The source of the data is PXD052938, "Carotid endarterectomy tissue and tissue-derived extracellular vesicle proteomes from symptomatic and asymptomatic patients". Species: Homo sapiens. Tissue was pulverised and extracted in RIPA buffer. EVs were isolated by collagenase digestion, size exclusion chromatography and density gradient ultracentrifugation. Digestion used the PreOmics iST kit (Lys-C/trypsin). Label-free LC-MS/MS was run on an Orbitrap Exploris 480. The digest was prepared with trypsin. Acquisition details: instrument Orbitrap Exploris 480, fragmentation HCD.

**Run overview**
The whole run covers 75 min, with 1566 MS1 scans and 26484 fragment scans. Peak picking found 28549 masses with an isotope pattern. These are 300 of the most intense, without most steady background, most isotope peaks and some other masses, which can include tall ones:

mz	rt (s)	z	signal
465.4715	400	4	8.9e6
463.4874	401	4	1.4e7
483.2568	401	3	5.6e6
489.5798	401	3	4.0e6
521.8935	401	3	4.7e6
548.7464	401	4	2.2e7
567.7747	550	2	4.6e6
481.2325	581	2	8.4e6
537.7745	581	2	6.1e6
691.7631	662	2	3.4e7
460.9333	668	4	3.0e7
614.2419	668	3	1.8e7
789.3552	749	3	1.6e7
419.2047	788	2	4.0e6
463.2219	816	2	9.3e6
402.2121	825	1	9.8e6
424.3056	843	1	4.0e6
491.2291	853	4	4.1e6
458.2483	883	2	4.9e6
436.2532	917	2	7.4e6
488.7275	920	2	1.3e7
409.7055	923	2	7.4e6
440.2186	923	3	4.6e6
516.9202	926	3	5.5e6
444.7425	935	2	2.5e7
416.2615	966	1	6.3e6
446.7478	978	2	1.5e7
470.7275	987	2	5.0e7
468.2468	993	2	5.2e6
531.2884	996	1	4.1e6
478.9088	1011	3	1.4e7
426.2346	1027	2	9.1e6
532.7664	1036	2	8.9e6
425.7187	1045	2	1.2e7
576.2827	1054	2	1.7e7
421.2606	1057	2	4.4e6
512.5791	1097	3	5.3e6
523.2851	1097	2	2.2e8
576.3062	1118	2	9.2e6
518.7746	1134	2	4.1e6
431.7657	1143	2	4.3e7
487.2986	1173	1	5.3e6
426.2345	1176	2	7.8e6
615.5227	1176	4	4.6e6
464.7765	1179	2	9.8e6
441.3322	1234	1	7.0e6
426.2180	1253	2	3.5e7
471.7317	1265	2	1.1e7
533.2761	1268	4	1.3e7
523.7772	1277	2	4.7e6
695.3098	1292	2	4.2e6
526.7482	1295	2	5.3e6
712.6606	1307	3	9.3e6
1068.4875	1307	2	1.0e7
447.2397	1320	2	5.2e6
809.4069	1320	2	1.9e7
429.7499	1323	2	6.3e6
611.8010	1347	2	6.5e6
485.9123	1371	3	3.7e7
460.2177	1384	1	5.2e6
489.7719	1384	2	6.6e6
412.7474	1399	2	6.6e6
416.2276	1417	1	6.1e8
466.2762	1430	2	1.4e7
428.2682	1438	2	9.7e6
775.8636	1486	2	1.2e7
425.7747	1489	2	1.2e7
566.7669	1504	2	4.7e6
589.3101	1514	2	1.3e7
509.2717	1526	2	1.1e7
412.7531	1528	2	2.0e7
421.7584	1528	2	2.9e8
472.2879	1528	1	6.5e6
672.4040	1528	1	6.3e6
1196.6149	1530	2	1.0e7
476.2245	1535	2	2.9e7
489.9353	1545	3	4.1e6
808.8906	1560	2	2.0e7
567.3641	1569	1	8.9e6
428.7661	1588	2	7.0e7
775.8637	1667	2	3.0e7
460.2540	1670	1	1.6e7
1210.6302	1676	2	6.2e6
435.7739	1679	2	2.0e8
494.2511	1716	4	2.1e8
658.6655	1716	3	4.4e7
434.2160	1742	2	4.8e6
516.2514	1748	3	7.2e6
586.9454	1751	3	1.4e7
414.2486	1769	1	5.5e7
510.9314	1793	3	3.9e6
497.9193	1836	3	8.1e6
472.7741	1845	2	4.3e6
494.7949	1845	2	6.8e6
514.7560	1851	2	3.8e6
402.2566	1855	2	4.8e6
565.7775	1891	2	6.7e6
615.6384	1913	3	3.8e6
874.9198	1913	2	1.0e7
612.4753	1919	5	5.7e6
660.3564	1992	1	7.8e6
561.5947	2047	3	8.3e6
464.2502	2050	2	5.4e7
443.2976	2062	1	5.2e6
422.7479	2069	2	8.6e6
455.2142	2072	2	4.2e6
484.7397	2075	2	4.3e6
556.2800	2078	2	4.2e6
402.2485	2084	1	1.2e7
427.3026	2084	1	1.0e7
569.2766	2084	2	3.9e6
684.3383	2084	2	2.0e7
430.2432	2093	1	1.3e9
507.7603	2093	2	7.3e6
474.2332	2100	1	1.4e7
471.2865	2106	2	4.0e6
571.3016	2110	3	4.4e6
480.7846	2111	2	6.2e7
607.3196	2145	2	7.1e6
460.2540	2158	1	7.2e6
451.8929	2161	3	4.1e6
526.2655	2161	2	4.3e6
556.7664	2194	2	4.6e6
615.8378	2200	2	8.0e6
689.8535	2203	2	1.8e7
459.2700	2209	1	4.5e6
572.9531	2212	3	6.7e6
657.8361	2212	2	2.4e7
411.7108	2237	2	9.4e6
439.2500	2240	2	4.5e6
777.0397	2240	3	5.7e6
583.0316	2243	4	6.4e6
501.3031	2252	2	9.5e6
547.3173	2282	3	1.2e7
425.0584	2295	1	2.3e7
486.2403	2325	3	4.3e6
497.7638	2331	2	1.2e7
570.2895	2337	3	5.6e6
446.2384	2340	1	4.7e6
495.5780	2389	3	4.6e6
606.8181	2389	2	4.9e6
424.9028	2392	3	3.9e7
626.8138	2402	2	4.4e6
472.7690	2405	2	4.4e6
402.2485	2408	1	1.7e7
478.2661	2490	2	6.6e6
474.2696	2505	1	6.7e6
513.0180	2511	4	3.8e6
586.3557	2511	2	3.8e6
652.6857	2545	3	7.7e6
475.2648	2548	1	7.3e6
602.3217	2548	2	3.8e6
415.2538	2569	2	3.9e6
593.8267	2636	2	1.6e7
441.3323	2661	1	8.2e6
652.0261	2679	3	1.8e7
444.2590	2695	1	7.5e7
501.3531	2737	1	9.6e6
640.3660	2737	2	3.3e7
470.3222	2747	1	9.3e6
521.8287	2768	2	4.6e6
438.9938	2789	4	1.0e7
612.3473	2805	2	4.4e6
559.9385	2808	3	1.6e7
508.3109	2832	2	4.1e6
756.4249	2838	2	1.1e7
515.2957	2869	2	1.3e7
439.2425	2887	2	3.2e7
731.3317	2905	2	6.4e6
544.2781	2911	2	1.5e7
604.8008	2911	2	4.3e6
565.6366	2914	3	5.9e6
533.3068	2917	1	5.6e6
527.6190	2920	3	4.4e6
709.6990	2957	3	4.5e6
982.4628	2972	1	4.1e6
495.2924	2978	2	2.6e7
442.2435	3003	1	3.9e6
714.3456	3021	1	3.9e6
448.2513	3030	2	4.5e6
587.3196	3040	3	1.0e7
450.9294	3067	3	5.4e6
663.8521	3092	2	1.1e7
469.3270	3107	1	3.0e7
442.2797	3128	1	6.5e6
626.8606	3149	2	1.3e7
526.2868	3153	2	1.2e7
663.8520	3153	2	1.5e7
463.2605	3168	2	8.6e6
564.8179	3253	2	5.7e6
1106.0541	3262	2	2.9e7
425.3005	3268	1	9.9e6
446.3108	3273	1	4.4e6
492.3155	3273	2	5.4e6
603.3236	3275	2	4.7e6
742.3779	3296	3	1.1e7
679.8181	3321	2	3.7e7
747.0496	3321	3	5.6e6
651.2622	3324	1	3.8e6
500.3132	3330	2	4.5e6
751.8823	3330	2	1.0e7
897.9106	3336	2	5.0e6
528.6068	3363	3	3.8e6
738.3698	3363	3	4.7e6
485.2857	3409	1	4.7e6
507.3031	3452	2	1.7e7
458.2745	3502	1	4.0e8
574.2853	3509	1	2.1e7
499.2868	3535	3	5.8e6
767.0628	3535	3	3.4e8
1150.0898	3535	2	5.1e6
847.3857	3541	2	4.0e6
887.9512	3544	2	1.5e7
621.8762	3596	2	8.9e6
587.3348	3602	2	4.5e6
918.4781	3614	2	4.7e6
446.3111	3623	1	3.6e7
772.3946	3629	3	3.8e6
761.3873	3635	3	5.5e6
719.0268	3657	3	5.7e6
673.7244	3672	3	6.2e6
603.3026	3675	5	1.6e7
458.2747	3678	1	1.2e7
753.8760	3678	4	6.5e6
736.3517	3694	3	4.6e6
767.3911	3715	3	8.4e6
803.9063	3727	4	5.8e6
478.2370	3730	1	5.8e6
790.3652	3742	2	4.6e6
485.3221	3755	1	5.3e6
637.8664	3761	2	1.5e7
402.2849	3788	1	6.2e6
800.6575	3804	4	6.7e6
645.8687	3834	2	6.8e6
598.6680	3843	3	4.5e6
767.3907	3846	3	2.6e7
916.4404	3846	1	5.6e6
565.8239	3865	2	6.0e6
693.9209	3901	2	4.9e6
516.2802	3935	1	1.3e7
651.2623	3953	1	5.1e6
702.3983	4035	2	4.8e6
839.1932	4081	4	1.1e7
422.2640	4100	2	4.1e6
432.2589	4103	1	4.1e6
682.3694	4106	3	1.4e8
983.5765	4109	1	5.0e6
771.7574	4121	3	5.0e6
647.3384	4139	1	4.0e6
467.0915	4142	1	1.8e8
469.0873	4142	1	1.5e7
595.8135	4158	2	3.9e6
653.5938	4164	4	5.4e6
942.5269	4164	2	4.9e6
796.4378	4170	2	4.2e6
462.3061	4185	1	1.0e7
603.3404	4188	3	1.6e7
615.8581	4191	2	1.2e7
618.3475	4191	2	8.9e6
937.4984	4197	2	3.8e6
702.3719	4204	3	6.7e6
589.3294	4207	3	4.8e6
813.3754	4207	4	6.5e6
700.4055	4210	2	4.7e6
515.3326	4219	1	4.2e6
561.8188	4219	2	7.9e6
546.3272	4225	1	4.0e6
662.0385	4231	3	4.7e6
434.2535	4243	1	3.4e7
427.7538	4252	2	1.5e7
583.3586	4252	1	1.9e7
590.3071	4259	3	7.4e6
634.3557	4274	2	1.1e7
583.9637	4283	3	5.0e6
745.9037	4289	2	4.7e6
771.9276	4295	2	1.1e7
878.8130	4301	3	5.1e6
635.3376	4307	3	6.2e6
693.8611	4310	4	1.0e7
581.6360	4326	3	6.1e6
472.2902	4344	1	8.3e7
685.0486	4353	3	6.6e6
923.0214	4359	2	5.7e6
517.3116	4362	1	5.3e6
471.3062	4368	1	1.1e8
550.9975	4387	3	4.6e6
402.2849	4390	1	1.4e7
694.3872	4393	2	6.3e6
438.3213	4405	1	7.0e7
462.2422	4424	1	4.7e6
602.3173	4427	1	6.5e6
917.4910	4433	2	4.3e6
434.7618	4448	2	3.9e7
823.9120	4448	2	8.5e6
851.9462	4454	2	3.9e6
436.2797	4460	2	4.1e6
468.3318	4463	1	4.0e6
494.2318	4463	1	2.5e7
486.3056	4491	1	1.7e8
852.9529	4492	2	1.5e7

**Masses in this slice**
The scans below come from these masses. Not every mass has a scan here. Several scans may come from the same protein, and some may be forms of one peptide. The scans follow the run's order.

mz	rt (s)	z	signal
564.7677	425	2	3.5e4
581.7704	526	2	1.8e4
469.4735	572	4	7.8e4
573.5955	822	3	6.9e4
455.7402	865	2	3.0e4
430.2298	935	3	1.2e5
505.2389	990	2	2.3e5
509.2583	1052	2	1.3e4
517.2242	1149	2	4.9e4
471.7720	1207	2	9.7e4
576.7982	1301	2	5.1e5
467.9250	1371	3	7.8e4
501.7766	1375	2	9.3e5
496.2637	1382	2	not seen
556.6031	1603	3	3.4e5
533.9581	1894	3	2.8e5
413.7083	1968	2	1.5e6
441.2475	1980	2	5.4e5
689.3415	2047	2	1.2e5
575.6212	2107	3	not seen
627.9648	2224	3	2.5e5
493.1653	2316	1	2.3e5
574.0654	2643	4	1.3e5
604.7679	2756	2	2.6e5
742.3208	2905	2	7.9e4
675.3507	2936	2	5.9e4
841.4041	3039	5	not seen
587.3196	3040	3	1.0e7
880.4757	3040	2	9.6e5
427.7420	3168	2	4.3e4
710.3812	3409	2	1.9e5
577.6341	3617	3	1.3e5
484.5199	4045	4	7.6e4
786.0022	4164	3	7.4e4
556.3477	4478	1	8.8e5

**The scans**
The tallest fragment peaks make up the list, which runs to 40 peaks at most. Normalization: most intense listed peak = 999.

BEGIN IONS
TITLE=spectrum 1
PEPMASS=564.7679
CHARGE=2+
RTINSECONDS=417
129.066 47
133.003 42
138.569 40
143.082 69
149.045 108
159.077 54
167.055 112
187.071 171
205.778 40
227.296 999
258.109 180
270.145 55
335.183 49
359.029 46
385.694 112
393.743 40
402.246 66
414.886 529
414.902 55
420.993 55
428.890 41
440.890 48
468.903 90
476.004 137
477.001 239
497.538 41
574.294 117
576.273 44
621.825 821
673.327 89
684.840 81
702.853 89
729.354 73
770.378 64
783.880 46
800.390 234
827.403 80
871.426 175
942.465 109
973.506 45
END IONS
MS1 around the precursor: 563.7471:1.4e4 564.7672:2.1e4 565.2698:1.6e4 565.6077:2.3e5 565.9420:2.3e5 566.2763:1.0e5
Proposed peptide: GEAAAERPGEAA
Confidence in the match: good
Source protein: Myristoylated alanine-rich C-kinase substrate (MARCKS, P29966)
Peak labels: {"y8": 800.390, "b3": 258.109, "y9": 871.426, "b2": 187.071, "y10": 942.465, "y7": 729.354, "y2-18": 143.082, "a2": 159.077}

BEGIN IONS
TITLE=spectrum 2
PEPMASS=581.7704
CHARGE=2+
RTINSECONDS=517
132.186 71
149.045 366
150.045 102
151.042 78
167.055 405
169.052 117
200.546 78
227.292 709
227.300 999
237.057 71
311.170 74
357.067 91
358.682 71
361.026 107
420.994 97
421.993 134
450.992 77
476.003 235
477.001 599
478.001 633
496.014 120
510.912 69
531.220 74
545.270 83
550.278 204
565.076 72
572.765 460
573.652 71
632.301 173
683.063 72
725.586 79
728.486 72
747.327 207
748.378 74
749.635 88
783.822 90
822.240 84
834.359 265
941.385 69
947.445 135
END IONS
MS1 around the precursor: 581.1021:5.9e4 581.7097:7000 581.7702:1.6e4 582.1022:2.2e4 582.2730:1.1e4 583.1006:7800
Proposed peptide: QSISN(+0.98)SESGPR
Confidence in the match: firm
Source protein: NADPH oxidase 2 (CYBB, P04839)
Peak labels: {"precursor-18^2": 572.765, "b8": 834.359, "b7": 747.327, "y6": 632.301, "y9": 947.445, "y5": 545.270, "b3-18": 311.170}

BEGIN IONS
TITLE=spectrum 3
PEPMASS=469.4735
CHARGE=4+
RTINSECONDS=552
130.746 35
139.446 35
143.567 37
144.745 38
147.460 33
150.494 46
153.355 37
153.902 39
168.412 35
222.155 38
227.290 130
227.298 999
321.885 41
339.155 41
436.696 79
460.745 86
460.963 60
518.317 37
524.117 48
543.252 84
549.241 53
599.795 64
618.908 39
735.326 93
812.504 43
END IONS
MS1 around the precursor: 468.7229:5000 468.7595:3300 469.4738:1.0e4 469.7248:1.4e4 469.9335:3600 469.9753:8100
Proposed peptide: QGHEPQLAAAHTDGASER
Confidence in the match: good
Source protein: V-type proton ATPase 116 kDa subunit a 3 (TCIRG1, Q13488)
Peak labels: {"y7": 735.326, "y11^2": 543.252, "y8^2": 436.696, "y12^2": 599.795, "b5": 549.241, "b6^2": 339.155}

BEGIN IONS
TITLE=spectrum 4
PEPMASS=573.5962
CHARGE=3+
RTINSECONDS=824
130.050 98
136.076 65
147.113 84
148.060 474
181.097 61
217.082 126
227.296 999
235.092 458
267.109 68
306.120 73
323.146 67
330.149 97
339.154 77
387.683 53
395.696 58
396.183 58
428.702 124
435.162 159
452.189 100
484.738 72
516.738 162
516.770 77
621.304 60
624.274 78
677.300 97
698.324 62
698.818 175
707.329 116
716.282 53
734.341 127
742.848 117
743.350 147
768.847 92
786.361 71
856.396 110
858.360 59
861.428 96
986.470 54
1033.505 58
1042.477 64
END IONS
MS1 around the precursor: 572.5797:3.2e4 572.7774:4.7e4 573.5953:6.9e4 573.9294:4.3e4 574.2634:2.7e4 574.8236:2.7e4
Proposed peptide: QGHEPQLAAAHTDGASE
Confidence in the match: firm
Source protein: V-type proton ATPase 116 kDa subunit a 3 (TCIRG1, Q13488)
Peak labels: {"y1": 148.060, "y2": 235.092, "y14^2": 698.818, "b4-17": 435.162, "b15^2 iso1": 743.350, "b15-17^2": 734.341, "y2-18": 217.082, "b15^2": 742.848, "b14^2": 707.329, "b4": 452.189, "y1-18": 130.050, "b6": 677.300, "b6-18^2": 330.149, "b8": 861.428, "b6^2": 339.154, "b3-17": 306.120, "b16^2": 786.361, "int(HE)": 267.109, "b3": 323.146, "y11": 1042.477, "b14-18^2": 698.324, "b12^2": 621.304, "y9": 858.360, "b7^2": 395.696, "b10-17": 986.470, "y7": 716.282}

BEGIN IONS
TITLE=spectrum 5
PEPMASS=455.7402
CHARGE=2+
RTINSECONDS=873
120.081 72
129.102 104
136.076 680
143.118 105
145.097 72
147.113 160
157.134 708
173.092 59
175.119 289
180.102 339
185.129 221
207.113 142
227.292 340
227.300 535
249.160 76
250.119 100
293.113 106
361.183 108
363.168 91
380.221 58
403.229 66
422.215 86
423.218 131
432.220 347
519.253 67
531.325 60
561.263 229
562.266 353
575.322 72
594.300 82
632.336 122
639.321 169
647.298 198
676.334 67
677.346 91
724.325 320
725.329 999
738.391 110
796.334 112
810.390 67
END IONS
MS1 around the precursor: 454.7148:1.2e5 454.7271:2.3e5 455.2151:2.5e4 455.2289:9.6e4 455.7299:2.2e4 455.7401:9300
Proposed peptide: ATVM(+15.99)VM(+15.99)VK
Confidence in the match: good
Source protein: Renin receptor (ATP6AP2, O75787)
Peak labels: {"b6-18": 647.298, "y5": 639.321, "y1": 147.113, "y6": 738.391, "y6-17^2": 361.183, "y1-18": 129.102, "y5-64": 575.322, "a2": 145.097, "b2": 173.092}

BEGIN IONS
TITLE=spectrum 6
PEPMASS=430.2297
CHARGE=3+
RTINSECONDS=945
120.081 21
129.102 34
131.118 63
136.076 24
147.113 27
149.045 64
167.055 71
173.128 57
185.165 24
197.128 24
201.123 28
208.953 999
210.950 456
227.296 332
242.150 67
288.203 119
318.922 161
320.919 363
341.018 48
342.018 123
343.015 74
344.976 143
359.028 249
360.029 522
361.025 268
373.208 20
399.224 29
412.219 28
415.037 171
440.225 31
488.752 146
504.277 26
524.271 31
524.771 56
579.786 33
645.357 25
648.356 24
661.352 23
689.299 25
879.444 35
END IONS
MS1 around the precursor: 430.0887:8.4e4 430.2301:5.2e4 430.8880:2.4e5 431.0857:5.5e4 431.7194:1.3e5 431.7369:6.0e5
Proposed peptide: LQAPGGPHQDLR
Confidence in the match: fair
Source protein: V-type proton ATPase 116 kDa subunit a 3 (TCIRG1, Q13488), if the peptide is right
Peak labels: {"y9^2": 488.752, "y2": 288.203, "b2": 242.150, "y8": 879.444, "y11-17^2": 579.786, "y10^2": 524.271, "y8^2": 440.225}

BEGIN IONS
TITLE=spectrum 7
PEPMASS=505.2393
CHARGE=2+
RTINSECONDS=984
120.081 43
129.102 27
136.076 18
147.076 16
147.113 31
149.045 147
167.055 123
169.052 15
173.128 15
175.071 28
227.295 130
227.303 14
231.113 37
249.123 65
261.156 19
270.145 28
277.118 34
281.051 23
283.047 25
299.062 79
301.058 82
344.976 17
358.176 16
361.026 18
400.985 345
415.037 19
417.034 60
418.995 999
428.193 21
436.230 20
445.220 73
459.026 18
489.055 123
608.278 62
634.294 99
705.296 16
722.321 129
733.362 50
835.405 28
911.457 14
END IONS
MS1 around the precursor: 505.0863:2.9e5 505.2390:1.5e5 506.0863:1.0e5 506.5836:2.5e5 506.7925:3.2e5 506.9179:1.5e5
Proposed peptide: SSLNGDNFR
Confidence in the match: good
Source protein: Leucyl-cystinyl aminopeptidase (LNPEP, Q9UIQ6)
Peak labels: {"y6": 722.321, "y5": 608.278, "immonium F": 120.081, "b2": 175.071, "y7": 835.405, "b3-18": 270.145, "y3": 436.230, "y6-17": 705.296, "a2": 147.076}

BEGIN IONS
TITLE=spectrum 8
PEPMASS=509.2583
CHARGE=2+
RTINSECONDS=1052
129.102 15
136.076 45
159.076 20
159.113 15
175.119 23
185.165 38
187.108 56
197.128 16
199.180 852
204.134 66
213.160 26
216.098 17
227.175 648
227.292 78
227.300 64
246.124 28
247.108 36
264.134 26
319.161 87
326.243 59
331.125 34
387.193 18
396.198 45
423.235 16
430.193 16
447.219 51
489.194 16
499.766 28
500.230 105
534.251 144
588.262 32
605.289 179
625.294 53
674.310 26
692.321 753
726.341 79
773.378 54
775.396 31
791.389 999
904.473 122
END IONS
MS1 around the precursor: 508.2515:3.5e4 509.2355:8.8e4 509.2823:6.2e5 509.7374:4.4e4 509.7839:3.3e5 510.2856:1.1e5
Proposed peptide: IEEIDVDGK
Confidence in the match: tentative
Source protein: Lamin-B1 (LMNB1, P20700), if the peptide is right
Peak labels: {"y3": 319.161, "y2": 204.134, "y2-17": 187.108, "y7": 775.396, "y1-18": 129.102}

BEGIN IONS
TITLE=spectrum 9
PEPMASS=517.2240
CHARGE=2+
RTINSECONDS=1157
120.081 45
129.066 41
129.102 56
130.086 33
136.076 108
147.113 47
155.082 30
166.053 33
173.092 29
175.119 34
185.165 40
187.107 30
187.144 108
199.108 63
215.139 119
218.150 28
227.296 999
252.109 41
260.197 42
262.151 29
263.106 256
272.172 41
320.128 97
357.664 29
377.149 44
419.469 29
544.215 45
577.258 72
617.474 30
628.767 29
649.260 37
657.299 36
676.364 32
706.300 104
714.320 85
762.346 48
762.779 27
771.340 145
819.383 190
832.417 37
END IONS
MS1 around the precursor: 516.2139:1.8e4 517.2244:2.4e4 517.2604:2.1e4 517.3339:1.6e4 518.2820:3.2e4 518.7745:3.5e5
Proposed peptide: HNYELGGPM(+15.99)
Confidence in the match: good
Source protein: HLA class II histocompatibility antigen, DP beta 1 chain (HLA-DPB1, P04440)
Peak labels: {"y2": 263.106, "b7": 771.340, "immonium Y": 136.076, "y3": 320.128, "b6": 714.320, "y2-64": 199.108, "b4": 544.215, "y4": 377.149, "b2": 252.109, "b5": 657.299, "y1": 166.053, "b6^2": 357.664}

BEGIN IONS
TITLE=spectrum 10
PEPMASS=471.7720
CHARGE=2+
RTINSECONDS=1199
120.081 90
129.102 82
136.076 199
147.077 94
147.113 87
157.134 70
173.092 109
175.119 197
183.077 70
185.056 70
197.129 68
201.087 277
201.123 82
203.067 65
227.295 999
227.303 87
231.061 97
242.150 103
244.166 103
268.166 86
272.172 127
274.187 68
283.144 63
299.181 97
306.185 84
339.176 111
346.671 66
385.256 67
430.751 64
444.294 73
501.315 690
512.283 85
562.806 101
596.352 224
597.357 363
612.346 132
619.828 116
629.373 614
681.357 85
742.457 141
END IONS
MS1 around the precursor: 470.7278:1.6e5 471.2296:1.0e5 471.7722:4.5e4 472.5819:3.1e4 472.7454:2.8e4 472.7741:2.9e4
Proposed peptide: EAIQGGIVR
Confidence in the match: firm
Source protein: Platelet endothelial cell adhesion molecule (PECAM1, P16284)
Peak labels: {"y5": 501.315, "y6": 629.373, "b2": 201.087, "y1": 175.119, "y7": 742.457, "y6-17": 612.346, "a2": 173.092, "y4": 444.294, "b2-18": 183.077, "y2": 274.187}

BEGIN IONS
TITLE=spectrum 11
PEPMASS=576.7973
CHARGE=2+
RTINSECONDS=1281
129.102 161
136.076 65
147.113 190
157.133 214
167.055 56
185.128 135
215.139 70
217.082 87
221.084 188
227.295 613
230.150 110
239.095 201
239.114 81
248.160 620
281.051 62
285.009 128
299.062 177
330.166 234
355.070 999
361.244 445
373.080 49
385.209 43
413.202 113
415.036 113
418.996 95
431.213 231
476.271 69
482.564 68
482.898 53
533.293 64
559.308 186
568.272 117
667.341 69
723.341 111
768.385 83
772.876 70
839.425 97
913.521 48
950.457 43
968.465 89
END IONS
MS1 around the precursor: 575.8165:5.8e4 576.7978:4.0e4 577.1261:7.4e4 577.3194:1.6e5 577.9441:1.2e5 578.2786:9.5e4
Proposed peptide: ALQ(+0.98)ATVGNSYK
Confidence in the match: firm
Source protein: Lysosome-associated membrane glycoprotein 1 (LAMP1, P11279)
Peak labels: {"a2": 157.133, "y1": 147.113, "y1-18": 129.102, "b2": 185.128, "y5": 568.272, "y8": 839.425, "y9": 968.465, "y7": 768.385, "y6": 667.341, "immonium Y": 136.076, "y9-18": 950.457, "b4": 385.209}

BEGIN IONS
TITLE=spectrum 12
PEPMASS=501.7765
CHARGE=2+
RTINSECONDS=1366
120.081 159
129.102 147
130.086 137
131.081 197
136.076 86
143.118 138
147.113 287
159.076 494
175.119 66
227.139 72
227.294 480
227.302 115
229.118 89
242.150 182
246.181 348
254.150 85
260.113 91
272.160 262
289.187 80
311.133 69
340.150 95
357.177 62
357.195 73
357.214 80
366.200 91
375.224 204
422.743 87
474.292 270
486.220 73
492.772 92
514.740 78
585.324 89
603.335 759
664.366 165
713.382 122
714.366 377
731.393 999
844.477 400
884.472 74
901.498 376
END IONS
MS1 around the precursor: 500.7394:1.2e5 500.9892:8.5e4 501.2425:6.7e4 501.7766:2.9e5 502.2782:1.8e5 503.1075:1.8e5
Proposed peptide: TGLQEVEVK
Confidence in the match: firm
Source protein: Complement C3 (C3, P01024)
Peak labels: {"y6": 731.393, "y5": 603.335, "b2": 159.076, "y7": 844.477, "y6-17": 714.366, "y8": 901.498, "y2": 246.181, "y1": 147.113, "y4": 474.292, "b3": 272.160, "y3": 375.224, "a2": 131.081, "int(LQ)": 242.150, "y1-18": 129.102, "y1-17": 130.086, "y6-18": 713.382, "precursor-18^2": 492.772, "y6^2": 366.200, "int(EV)": 229.118, "y5-18": 585.324, "y7^2": 422.743, "b3-18": 254.150, "y3-18": 357.214, "y8-17": 884.472, "y6-18^2": 357.195, "int(QEVE)": 486.220, "int(QEV)": 357.177}

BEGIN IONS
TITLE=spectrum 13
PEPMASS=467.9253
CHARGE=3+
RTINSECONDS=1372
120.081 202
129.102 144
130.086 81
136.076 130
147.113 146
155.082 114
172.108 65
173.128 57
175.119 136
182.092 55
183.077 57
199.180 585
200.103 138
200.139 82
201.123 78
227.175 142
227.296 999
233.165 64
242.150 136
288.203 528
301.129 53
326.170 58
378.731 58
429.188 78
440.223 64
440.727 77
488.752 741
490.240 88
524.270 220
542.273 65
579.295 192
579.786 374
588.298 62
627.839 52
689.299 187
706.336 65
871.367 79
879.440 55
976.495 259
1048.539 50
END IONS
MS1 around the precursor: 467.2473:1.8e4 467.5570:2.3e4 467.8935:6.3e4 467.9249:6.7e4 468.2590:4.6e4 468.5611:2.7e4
Proposed peptide: LLQAPGGPHQDLR
Confidence in the match: firm
Source protein: V-type proton ATPase 116 kDa subunit a 3 (TCIRG1, Q13488)
Peak labels: {"y9^2": 488.752, "a2": 199.180, "y2": 288.203, "y11-17^2": 579.786, "y9": 976.495, "y10^2": 524.270, "y11-18^2": 579.295, "b2": 227.175, "int(QA)": 200.103, "int(LQ)": 242.150, "y1": 175.119, "int(PG)": 155.082, "int(QA-28)": 172.108, "y8^2": 440.223, "y11^2": 588.298, "y8": 879.440}

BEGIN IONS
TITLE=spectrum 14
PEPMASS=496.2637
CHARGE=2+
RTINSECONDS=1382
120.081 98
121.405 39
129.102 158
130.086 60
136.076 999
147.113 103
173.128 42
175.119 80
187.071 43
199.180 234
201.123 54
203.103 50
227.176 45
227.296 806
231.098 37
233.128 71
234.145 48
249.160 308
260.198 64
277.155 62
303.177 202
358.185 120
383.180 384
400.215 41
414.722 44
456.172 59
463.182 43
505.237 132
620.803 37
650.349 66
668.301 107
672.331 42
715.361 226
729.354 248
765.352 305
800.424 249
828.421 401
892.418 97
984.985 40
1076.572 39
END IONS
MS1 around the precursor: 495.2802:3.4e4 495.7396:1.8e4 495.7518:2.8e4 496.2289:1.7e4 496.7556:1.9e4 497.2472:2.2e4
Proposed peptide: LIPYSDQR
Confidence in the match: firm
Source protein: Transmembrane protein 106B (TMEM106B, Q9NUM4)
Peak labels: {"immonium Y": 136.076, "y6^2": 383.180, "y6": 765.352, "a2": 199.180, "y2": 303.177, "y4": 505.237, "y5": 668.301, "y1": 175.119, "b2": 227.176, "int(PYSD)": 463.182}

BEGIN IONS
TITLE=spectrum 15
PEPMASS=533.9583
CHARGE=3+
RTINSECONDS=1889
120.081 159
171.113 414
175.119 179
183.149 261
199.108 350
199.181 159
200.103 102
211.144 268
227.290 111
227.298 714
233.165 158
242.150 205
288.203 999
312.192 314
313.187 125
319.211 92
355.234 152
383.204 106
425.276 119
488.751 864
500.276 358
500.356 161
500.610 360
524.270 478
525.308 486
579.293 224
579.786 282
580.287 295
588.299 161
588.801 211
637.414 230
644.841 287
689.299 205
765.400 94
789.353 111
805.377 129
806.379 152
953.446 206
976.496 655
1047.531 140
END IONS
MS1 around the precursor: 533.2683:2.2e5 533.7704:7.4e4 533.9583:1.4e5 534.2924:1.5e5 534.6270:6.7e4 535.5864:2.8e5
Relative to scan 13, this peptide measures about 198.10 Da heavier. Recurring here: scan 13's y1, y2, y9, y9^2, y10^2 and y11^2. Shifted by that mass: that scan's b2 to 425.276 (b4 here).
Proposed peptide: TPLLQAPGGPHQDLR
Confidence in the match: firm
Source protein: V-type proton ATPase 116 kDa subunit a 3 (TCIRG1, Q13488)
Peak labels: {"y2": 288.203, "y9^2": 488.751, "y9": 976.496, "y10^2": 524.270, "a2": 171.113, "y14^3 iso1": 500.610, "y14^3": 500.276, "b2": 199.108, "b3": 312.192, "y11-17^2 iso1": 580.287, "y12^2": 644.841, "y11-17^2": 579.786, "int(PL)": 211.144, "int(PL-28)": 183.149, "y11-18^2": 579.293, "y11^2 iso1": 588.801, "int(LQ)": 242.150, "y1": 175.119, "y11^2": 588.299, "int(LLQ)": 355.234, "y10": 1047.531, "int(LQA)": 313.187, "b4": 425.276, "y6^2": 383.204, "int(QA)": 200.103, "y6": 765.400}

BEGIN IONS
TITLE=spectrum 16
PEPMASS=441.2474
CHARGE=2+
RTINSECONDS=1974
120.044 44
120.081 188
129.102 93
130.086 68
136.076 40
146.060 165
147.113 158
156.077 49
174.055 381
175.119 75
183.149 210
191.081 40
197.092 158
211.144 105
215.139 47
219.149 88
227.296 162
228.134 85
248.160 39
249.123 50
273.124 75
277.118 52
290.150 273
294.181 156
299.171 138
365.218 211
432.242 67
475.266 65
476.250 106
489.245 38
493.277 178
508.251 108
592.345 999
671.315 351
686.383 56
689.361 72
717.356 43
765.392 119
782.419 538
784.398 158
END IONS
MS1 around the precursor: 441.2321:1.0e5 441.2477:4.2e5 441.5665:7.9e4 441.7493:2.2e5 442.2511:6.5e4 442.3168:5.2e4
Proposed peptide: VW(+3.99)VQAFK
Confidence in the match: good
Source protein: Lysosome-associated membrane glycoprotein 1 (LAMP1, P11279)
Peak labels: {"y5": 592.345, "y6": 782.419, "b2": 290.150, "y3": 365.218, "immonium F": 120.081, "y4": 493.277, "y1": 147.113, "y2": 294.181, "int(VQA)": 299.171, "y6-17": 765.392, "y4-17": 476.250, "y1-18": 129.102, "int(VQ)": 228.134, "y1-17": 130.086, "precursor-18^2": 432.242, "y4-18": 475.266, "int(W(+3.99)VQA)": 489.245}

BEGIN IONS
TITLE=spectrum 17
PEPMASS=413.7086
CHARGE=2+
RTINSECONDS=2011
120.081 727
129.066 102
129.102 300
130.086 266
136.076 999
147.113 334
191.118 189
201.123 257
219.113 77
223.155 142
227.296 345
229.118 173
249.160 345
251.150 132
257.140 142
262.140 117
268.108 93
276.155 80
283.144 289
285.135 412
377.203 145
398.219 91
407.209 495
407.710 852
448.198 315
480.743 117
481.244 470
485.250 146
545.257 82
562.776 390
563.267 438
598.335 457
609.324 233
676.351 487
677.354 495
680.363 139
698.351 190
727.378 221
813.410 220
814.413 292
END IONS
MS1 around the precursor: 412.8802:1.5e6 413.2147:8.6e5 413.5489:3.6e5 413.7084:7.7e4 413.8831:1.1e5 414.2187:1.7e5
Proposed peptide: unidentified

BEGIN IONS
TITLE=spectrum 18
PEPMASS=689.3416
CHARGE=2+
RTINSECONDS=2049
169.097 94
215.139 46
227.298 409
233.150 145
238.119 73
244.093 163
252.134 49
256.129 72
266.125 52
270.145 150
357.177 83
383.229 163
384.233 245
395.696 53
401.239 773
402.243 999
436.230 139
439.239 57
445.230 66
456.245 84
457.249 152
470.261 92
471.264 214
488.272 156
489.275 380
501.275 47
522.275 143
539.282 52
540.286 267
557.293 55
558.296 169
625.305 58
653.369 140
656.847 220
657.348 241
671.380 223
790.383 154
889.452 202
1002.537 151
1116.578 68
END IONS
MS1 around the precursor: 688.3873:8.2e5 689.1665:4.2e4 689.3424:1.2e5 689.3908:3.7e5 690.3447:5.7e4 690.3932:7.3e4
Proposed peptide: HQGLPQEVLNEN
Confidence in the match: good
Source protein: Alpha-S1-casein (CSN1S1, P02662, Bos taurus), a common contaminant
Peak labels: {"b8": 889.452, "y2-18": 244.093, "b7": 790.383, "b9": 1002.537, "b4": 436.230, "b10": 1116.578, "b8^2": 445.230, "b7^2": 395.696, "b2": 266.125}

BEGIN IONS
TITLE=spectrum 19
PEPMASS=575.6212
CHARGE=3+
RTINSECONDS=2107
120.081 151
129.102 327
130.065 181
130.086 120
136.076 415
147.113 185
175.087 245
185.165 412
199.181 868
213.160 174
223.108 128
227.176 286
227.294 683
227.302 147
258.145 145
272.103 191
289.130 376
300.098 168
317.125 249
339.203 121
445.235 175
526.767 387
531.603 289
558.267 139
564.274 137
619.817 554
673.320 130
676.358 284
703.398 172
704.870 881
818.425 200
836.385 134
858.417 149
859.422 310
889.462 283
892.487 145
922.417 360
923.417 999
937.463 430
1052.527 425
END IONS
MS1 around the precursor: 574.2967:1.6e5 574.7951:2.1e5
Proposed peptide: NW(+15.99)GLSVYADKPETTK
Confidence in the match: fair
Source protein: Alpha-1-acid glycoprotein 1 (ORM1, P02763), if the peptide is right
Peak labels: {"y13^2": 704.870, "y11^2": 619.817, "y9": 1052.527, "immonium Y": 136.076, "y9^2": 526.767, "a2": 289.130, "y1-18": 129.102, "y12^2": 676.358, "y8": 889.462, "b2": 317.125, "y7": 818.425, "y1": 147.113, "y8^2": 445.235, "y6": 703.398, "b2-17": 300.098, "int(GLS)": 258.145, "y1-17": 130.086}

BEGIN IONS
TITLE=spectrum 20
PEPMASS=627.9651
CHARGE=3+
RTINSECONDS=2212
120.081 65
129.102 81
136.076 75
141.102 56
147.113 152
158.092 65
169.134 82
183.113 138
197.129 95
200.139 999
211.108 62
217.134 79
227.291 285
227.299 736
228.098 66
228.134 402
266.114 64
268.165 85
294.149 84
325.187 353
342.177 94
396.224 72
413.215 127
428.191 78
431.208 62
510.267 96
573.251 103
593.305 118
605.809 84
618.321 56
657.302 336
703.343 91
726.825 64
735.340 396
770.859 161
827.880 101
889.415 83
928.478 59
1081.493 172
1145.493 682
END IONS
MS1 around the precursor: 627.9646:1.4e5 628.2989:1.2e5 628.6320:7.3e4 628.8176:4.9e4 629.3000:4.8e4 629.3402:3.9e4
Proposed peptide: NLNAPVQPFEDPEHM(+15.99)K
Confidence in the match: firm
Source protein: Prolow-density lipoprotein receptor-related protein 1 (LRP1, Q07954)
Peak labels: {"a2": 200.139, "y9": 1145.493, "b2": 228.134, "y12^2": 735.340, "int(PVQ)": 325.187, "y5": 657.302, "y9-64": 1081.493, "y13^2": 770.859, "y1": 147.113, "b4": 413.215, "y5-64": 593.305, "y9^2": 573.251, "y14^2": 827.880, "b5": 510.267, "int(PV)": 197.129, "b3": 342.177, "y12-64^2": 703.343, "int(APV)": 268.165, "y2": 294.149, "int(PV-28)": 169.134, "y1-18": 129.102, "int(LNAP)": 396.224, "immonium F": 120.081, "y12-17^2": 726.825, "b2-17": 211.108, "y3": 431.208}

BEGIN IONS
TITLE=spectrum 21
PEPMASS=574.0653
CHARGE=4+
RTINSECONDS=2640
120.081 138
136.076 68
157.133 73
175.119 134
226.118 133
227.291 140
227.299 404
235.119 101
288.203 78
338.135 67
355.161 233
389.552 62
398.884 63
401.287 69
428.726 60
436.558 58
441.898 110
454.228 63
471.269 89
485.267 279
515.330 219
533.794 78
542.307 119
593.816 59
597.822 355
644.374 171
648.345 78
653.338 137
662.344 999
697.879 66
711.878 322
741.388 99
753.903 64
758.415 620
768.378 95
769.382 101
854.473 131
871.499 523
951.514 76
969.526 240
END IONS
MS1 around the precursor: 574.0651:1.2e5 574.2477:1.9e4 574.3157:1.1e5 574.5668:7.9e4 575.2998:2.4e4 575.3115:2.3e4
Proposed peptide: HPIK(+58.01)HQGLPQEVLNENLLR
Confidence in the match: fair
Source protein: Alpha-S1-casein (CSN1S1, P02662, Bos taurus), a common contaminant, if the peptide is right
Peak labels: {"b11^2": 662.344, "y6": 758.415, "y7": 871.499, "b10^2": 597.822, "b12^2": 711.878, "b8^2": 485.267, "b8": 969.526, "int(PQE)": 355.161, "y4": 515.330, "y5": 644.374, "b11-18^2": 653.338, "y1": 175.119, "int(PQ)": 226.118, "y7-17": 854.473, "b11^3": 441.898, "b2": 235.119, "y6-17": 741.388, "b9^2": 533.794, "y2": 288.203, "b8-18": 951.514, "y3": 401.287, "int(PQEV)": 454.228, "b10^3": 398.884, "b7^2": 428.726}

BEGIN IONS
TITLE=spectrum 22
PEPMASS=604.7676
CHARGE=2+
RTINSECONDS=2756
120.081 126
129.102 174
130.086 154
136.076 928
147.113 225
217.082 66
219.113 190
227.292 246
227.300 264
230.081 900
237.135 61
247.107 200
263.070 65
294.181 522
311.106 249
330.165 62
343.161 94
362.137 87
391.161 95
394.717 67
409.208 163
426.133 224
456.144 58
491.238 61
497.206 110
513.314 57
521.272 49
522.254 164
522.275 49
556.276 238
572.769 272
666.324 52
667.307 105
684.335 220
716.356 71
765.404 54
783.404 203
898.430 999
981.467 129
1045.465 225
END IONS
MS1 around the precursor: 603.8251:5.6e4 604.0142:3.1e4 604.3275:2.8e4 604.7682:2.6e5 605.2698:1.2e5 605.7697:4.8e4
Proposed peptide: YM(+15.99)DVQFDFK
Confidence in the match: firm
Source protein: Unconventional myosin-Ic (MYO1C, O00159)
Peak labels: {"y7": 898.430, "immonium Y": 136.076, "y2": 294.181, "precursor-64^2": 572.769, "b2": 311.106, "y4": 556.276, "y8": 1045.465, "y1": 147.113, "b3": 426.133, "y5": 684.335, "y6": 783.404, "b2-64": 247.107, "y1-18": 129.102, "y3": 409.208, "y1-17": 130.086, "y8-64": 981.467, "immonium F": 120.081, "y5-17": 667.307, "int(QFD)": 391.161, "int(DVQ)": 343.161, "b3-64": 362.137, "int(M(+15.99)D)": 263.070, "y5-18": 666.324}

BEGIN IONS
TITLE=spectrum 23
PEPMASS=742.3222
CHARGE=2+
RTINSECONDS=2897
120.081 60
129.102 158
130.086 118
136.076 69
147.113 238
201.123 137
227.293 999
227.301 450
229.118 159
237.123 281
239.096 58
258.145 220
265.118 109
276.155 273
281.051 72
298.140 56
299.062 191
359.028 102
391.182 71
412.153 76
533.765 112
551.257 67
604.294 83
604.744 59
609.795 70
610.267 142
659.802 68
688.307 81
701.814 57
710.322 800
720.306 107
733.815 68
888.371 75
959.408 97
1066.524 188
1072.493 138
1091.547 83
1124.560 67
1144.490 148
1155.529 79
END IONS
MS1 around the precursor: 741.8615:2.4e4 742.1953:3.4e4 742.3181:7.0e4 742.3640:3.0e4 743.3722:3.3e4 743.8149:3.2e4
Proposed peptide: TYM(+15.99)LAFDVNDEK and a sodium ion in place of a proton (+21.982 Da), position not fixed by the fragments
Confidence in the match: good
Source protein: Alpha-1-acid glycoprotein 1 (ORM1, P02763)
Peak labels: {"precursor-64^2": 710.322, "a2": 237.123, "y2": 276.155, "y1": 147.113, "y2-18": 258.145, "y1-18": 129.102, "b10-64": 1144.490, "y10^2": 610.267, "y9": 1072.493, "y1-17": 130.086, "b2": 265.118, "y8": 959.408, "y5": 604.294, "y10-64": 1155.529, "b3": 412.153, "y7": 888.371, "y3": 391.182, "immonium Y": 136.076, "precursor-17^2": 733.815, "immonium F": 120.081}

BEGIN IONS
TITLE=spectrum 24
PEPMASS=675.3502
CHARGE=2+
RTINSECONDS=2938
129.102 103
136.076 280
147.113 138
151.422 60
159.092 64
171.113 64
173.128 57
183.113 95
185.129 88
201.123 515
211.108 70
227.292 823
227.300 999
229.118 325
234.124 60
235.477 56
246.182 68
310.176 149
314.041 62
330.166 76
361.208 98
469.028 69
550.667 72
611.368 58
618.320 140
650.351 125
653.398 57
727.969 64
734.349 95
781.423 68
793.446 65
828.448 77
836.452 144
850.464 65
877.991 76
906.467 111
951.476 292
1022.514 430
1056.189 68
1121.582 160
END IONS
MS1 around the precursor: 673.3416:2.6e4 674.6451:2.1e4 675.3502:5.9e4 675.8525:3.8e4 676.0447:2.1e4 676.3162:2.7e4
Proposed peptide: EVVADSVW(+3.99)VDVK
Confidence in the match: good
Source protein: Complement C3 (C3, P01024)
Peak labels: {"a2": 201.123, "y9": 1022.514, "b2": 229.118, "y8": 951.476, "y10": 1121.582, "b3-18": 310.176, "y7": 836.452, "y1": 147.113, "y5": 650.351, "y1-18": 129.102, "y3": 361.208, "b2-18": 211.108, "y2": 246.182, "immonium W": 159.092}

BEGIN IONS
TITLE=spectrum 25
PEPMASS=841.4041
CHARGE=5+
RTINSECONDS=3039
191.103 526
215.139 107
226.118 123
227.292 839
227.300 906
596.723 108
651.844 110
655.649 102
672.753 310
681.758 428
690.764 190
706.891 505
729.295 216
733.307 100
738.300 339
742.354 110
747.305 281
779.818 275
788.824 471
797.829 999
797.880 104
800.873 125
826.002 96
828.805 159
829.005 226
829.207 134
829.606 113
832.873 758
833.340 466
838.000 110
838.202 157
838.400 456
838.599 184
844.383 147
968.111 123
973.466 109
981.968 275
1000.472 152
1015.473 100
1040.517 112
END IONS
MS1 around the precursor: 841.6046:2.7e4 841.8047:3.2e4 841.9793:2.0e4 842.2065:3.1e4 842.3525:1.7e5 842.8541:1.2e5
Proposed peptide: NTVHDQEHIM(+15.99)EHLEGVINKPEAEM(+15.99)SPQELQLHYFK
Confidence in the match: tentative
Source protein: Multiple coagulation factor deficiency protein 2 (MCFD2, Q8NI22), if the peptide is right
Peak labels: {"precursor-17^5 iso2": 838.400, "y16^2": 981.968, "precursor-17^5 iso3": 838.599, "precursor-17^5 iso1": 838.202, "b13^2": 800.873, "precursor-17^5": 838.000, "y10^2": 651.844, "y16-17^2": 973.466}

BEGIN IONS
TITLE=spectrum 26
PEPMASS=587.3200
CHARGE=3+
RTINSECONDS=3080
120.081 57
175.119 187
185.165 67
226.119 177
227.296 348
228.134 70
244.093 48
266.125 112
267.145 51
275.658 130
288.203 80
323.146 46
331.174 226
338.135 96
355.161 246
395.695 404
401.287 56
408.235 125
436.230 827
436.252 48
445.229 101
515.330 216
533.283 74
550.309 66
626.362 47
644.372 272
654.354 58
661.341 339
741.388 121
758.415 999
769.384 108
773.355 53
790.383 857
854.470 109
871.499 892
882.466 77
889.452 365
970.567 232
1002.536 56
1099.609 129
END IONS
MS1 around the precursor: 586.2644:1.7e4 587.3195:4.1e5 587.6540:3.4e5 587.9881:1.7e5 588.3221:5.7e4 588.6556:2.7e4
Relative to scan 18, the neutral mass is about 382.27 Da heavier. Recurring here: scan 18's b2, b4, b7, b7^2, b8, b8^2 and b9.
Proposed peptide: HQGLPQEVLNENLLR
Confidence in the match: firm
Source protein: Alpha-S1-casein (CSN1S1, P02662, Bos taurus), a common contaminant
Peak labels: {"y6": 758.415, "y7": 871.499, "b7": 790.383, "b4": 436.230, "b7^2": 395.695, "b8": 889.452, "b6": 661.341, "y5": 644.372, "int(PQE)": 355.161, "y8": 970.567, "b6^2": 331.174, "y4": 515.330, "y1": 175.119, "int(PQ)": 226.119, "y9": 1099.609, "a4": 408.235, "y6-17": 741.388, "b2": 266.125, "y7-17": 854.470, "b8^2": 445.229, "y2": 288.203, "b5": 533.283, "int(LN)": 228.134, "y9^2": 550.309, "y11-17^2": 654.354, "b9": 1002.536, "y3": 401.287, "b7-17": 773.355, "b5^2": 267.145, "int(NE)": 244.093, "y7^2": 436.252, "y5-18": 626.362, "b3": 323.146}

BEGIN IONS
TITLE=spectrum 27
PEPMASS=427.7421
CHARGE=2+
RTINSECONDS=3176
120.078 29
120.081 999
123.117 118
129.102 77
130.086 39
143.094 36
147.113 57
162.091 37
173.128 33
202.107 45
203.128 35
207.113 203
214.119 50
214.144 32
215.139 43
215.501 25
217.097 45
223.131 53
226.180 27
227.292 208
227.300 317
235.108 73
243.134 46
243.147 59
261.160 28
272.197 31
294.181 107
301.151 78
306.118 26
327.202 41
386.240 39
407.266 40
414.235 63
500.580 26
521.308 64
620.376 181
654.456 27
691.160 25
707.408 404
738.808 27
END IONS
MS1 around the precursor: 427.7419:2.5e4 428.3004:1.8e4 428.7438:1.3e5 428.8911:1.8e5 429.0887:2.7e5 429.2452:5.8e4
Proposed peptide: FSVNIFK
Confidence in the match: firm
Source protein: Lysosome-associated membrane glycoprotein 1 (LAMP1, P11279)
Peak labels: {"immonium F": 120.081, "y6": 707.408, "a2": 207.113, "y5": 620.376, "y2": 294.181, "int(SVN)": 301.151, "y1-18": 129.102, "b2": 235.108, "y4": 521.308, "int(SVNI)": 414.235, "y1": 147.113, "int(VN)": 214.119, "b2-18": 217.097, "int(VNI)": 327.202, "y3": 407.266, "y1-17": 130.086, "y4^2": 261.160}

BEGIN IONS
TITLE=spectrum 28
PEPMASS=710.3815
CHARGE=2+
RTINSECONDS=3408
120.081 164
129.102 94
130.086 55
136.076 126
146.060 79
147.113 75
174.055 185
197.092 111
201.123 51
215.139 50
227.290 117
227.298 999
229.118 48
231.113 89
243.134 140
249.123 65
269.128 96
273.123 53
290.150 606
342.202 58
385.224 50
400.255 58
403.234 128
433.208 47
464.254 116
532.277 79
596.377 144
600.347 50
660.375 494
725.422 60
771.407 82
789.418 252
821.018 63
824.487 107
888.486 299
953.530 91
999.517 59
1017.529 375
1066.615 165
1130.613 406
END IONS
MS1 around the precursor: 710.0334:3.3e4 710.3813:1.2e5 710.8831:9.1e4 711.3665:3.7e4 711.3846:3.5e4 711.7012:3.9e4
Proposed peptide: VW(+3.99)LEVEPVGM(+15.99)LK
Confidence in the match: good
Source protein: Cell surface glycoprotein MUC18 (MCAM, P43121)
Peak labels: {"b2": 290.150, "y6": 660.375, "y10": 1130.613, "y9": 1017.529, "y8": 888.486, "y7": 789.418, "y10-64": 1066.615, "y6-64": 596.377, "int(LE)": 243.134, "b3": 403.234, "y4": 464.254, "y8-64": 824.487, "y1-18": 129.102, "y9-64": 953.530, "y7-18": 771.407, "b4": 532.277, "y1": 147.113, "y7-64": 725.422, "y9-18": 999.517, "int(LEV)": 342.202, "y4-64": 400.255, "y1-17": 130.086, "int(EV-28)": 201.123, "b3-18": 385.224, "int(LE-28)": 215.139, "int(EV)": 229.118, "int(W(+3.99)LE)": 433.208}

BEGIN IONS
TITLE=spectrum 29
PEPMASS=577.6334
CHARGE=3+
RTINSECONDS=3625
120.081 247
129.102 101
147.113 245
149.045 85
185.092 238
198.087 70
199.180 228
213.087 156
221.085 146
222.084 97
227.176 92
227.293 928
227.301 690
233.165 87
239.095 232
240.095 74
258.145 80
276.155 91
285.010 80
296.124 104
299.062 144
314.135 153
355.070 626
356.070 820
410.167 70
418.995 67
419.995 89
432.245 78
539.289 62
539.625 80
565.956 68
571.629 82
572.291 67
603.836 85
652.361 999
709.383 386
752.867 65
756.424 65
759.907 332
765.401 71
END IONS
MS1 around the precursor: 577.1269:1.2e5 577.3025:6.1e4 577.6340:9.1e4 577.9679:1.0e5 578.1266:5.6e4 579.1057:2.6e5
Proposed peptide: DPTNPFRFPNIGVEK
Confidence in the match: firm
Source protein: Disintegrin and metalloproteinase domain-containing protein 10 (ADAM10, O14672)
Peak labels: {"y11^2": 652.361, "y12^2": 709.383, "y13^2": 759.907, "immonium F": 120.081, "y1": 147.113, "a2": 185.092, "b2": 213.087, "b3": 314.135, "b3-18": 296.124, "y1-18": 129.102, "y2": 276.155, "y10^2": 603.836, "precursor-18^3": 571.629, "y2-18": 258.145, "y14^3 iso1": 539.625, "y4": 432.245, "b4-18": 410.167, "y7": 756.424, "y14^3": 539.289}

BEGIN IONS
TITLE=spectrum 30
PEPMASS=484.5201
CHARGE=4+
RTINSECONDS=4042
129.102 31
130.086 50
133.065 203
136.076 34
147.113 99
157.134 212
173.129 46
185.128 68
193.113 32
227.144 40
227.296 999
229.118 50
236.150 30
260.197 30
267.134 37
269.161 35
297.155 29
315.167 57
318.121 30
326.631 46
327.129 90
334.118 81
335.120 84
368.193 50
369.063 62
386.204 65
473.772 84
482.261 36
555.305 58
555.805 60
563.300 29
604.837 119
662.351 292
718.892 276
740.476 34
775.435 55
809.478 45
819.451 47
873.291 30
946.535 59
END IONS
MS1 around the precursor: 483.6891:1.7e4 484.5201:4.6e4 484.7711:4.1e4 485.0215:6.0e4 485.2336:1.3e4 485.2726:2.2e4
Proposed peptide: ALNSIIDVYHK(+58.01)YSLIK
Confidence in the match: fair
Source protein: Protein S100-A8 (S100A8, P05109), if the peptide is right
Peak labels: {"y10^2": 662.351, "y11^2": 718.892, "a2": 157.134, "y9^2": 604.837, "y1": 147.113, "y7^2": 473.772, "b2": 185.128, "b4": 386.204, "y8^2 iso1": 555.805, "y7": 946.535, "y8^2": 555.305, "int(LNS)": 315.167, "y12^2": 775.435, "int(ID)": 229.118, "b4-18": 368.193, "y1-17": 130.086, "y6": 809.478, "b5-17": 482.261, "immonium Y": 136.076, "y1-18": 129.102, "y2": 260.197, "int(LNS-18)": 297.155}

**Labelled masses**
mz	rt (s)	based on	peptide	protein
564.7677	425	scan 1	GEAAAERPGEAA	MARCKS
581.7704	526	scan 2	QSISN(+0.98)SESGPR	CYBB
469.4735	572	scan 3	QGHEPQLAAAHTDGASER	TCIRG1
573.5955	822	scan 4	QGHEPQLAAAHTDGASE	TCIRG1
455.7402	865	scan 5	ATVM(+15.99)VM(+15.99)VK	ATP6AP2
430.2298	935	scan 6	LQAPGGPHQDLR (uncertain)	TCIRG1, if the peptide is right
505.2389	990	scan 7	SSLNGDNFR	LNPEP
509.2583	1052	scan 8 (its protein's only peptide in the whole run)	IEEIDVDGK (only a guess)	LMNB1, if the peptide is right (rests on one peptide)
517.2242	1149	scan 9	HNYELGGPM(+15.99)	HLA-DPB1
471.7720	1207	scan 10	EAIQGGIVR	PECAM1
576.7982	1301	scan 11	ALQ(+0.98)ATVGNSYK	LAMP1
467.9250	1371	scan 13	LLQAPGGPHQDLR	TCIRG1
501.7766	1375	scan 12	TGLQEVEVK	C3
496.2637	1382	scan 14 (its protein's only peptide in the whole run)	LIPYSDQR	TMEM106B (rests on one peptide)
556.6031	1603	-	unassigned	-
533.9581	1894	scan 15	TPLLQAPGGPHQDLR	TCIRG1
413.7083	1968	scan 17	unassigned	-
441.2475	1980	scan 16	VW(+3.99)VQAFK	LAMP1
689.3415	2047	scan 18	HQGLPQEVLNEN	CSN1S1 of Bos taurus, a contaminant
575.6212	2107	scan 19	NW(+15.99)GLSVYADKPETTK (uncertain)	ORM1, if the peptide is right
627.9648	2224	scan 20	NLNAPVQPFEDPEHM(+15.99)K	LRP1
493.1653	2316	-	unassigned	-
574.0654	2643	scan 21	HPIK(+58.01)HQGLPQEVLNENLLR (uncertain)	CSN1S1 of Bos taurus, a contaminant, if the peptide is right
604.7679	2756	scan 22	YM(+15.99)DVQFDFK	MYO1C
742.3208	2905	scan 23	TYM(+15.99)LAFDVNDEK, carrying a sodium ion in place of a proton (+21.982 Da) at an undetermined site	ORM1
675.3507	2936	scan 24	EVVADSVW(+3.99)VDVK	C3
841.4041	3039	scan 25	NTVHDQEHIM(+15.99)EHLEGVINKPEAEM(+15.99)SPQELQLHYFK (uncertain)	MCFD2, if the peptide is right
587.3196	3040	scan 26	HQGLPQEVLNENLLR	CSN1S1 of Bos taurus, a contaminant
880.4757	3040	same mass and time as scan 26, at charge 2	HQGLPQEVLNENLLR	CSN1S1 of Bos taurus, a contaminant
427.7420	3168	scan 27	FSVNIFK	LAMP1
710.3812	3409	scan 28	VW(+3.99)LEVEPVGM(+15.99)LK	MCAM
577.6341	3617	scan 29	DPTNPFRFPNIGVEK	ADAM10
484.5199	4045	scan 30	ALNSIIDVYHK(+58.01)YSLIK (uncertain)	S100A8, if the peptide is right
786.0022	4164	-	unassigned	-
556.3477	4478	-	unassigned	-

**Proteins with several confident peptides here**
- Scans 3, 4, 13 and 15: 4 peptides of V-type proton ATPase 116 kDa subunit a 3 (TCIRG1, Q13488). These scans cover residues 134-166 of its 830 residues. Scan 6 may belong here too.
- Scans 11, 16 and 27: 3 peptides of Lysosome-associated membrane glycoprotein 1 (LAMP1, P11279). These scans cover residues 327-337 and 350-363 of its 417 residues.
- Scans 12 and 24: 2 peptides of Complement C3 (C3, P01024). These scans cover residues 545-556 and 905-913 of its 1663 residues.
- Scans 18 and 26: 2 peptides of Alpha-S1-casein (CSN1S1, P02662, Bos taurus), a common contaminant. These scans cover residues 23-37 of its 214 residues. Scan 21 may belong here too.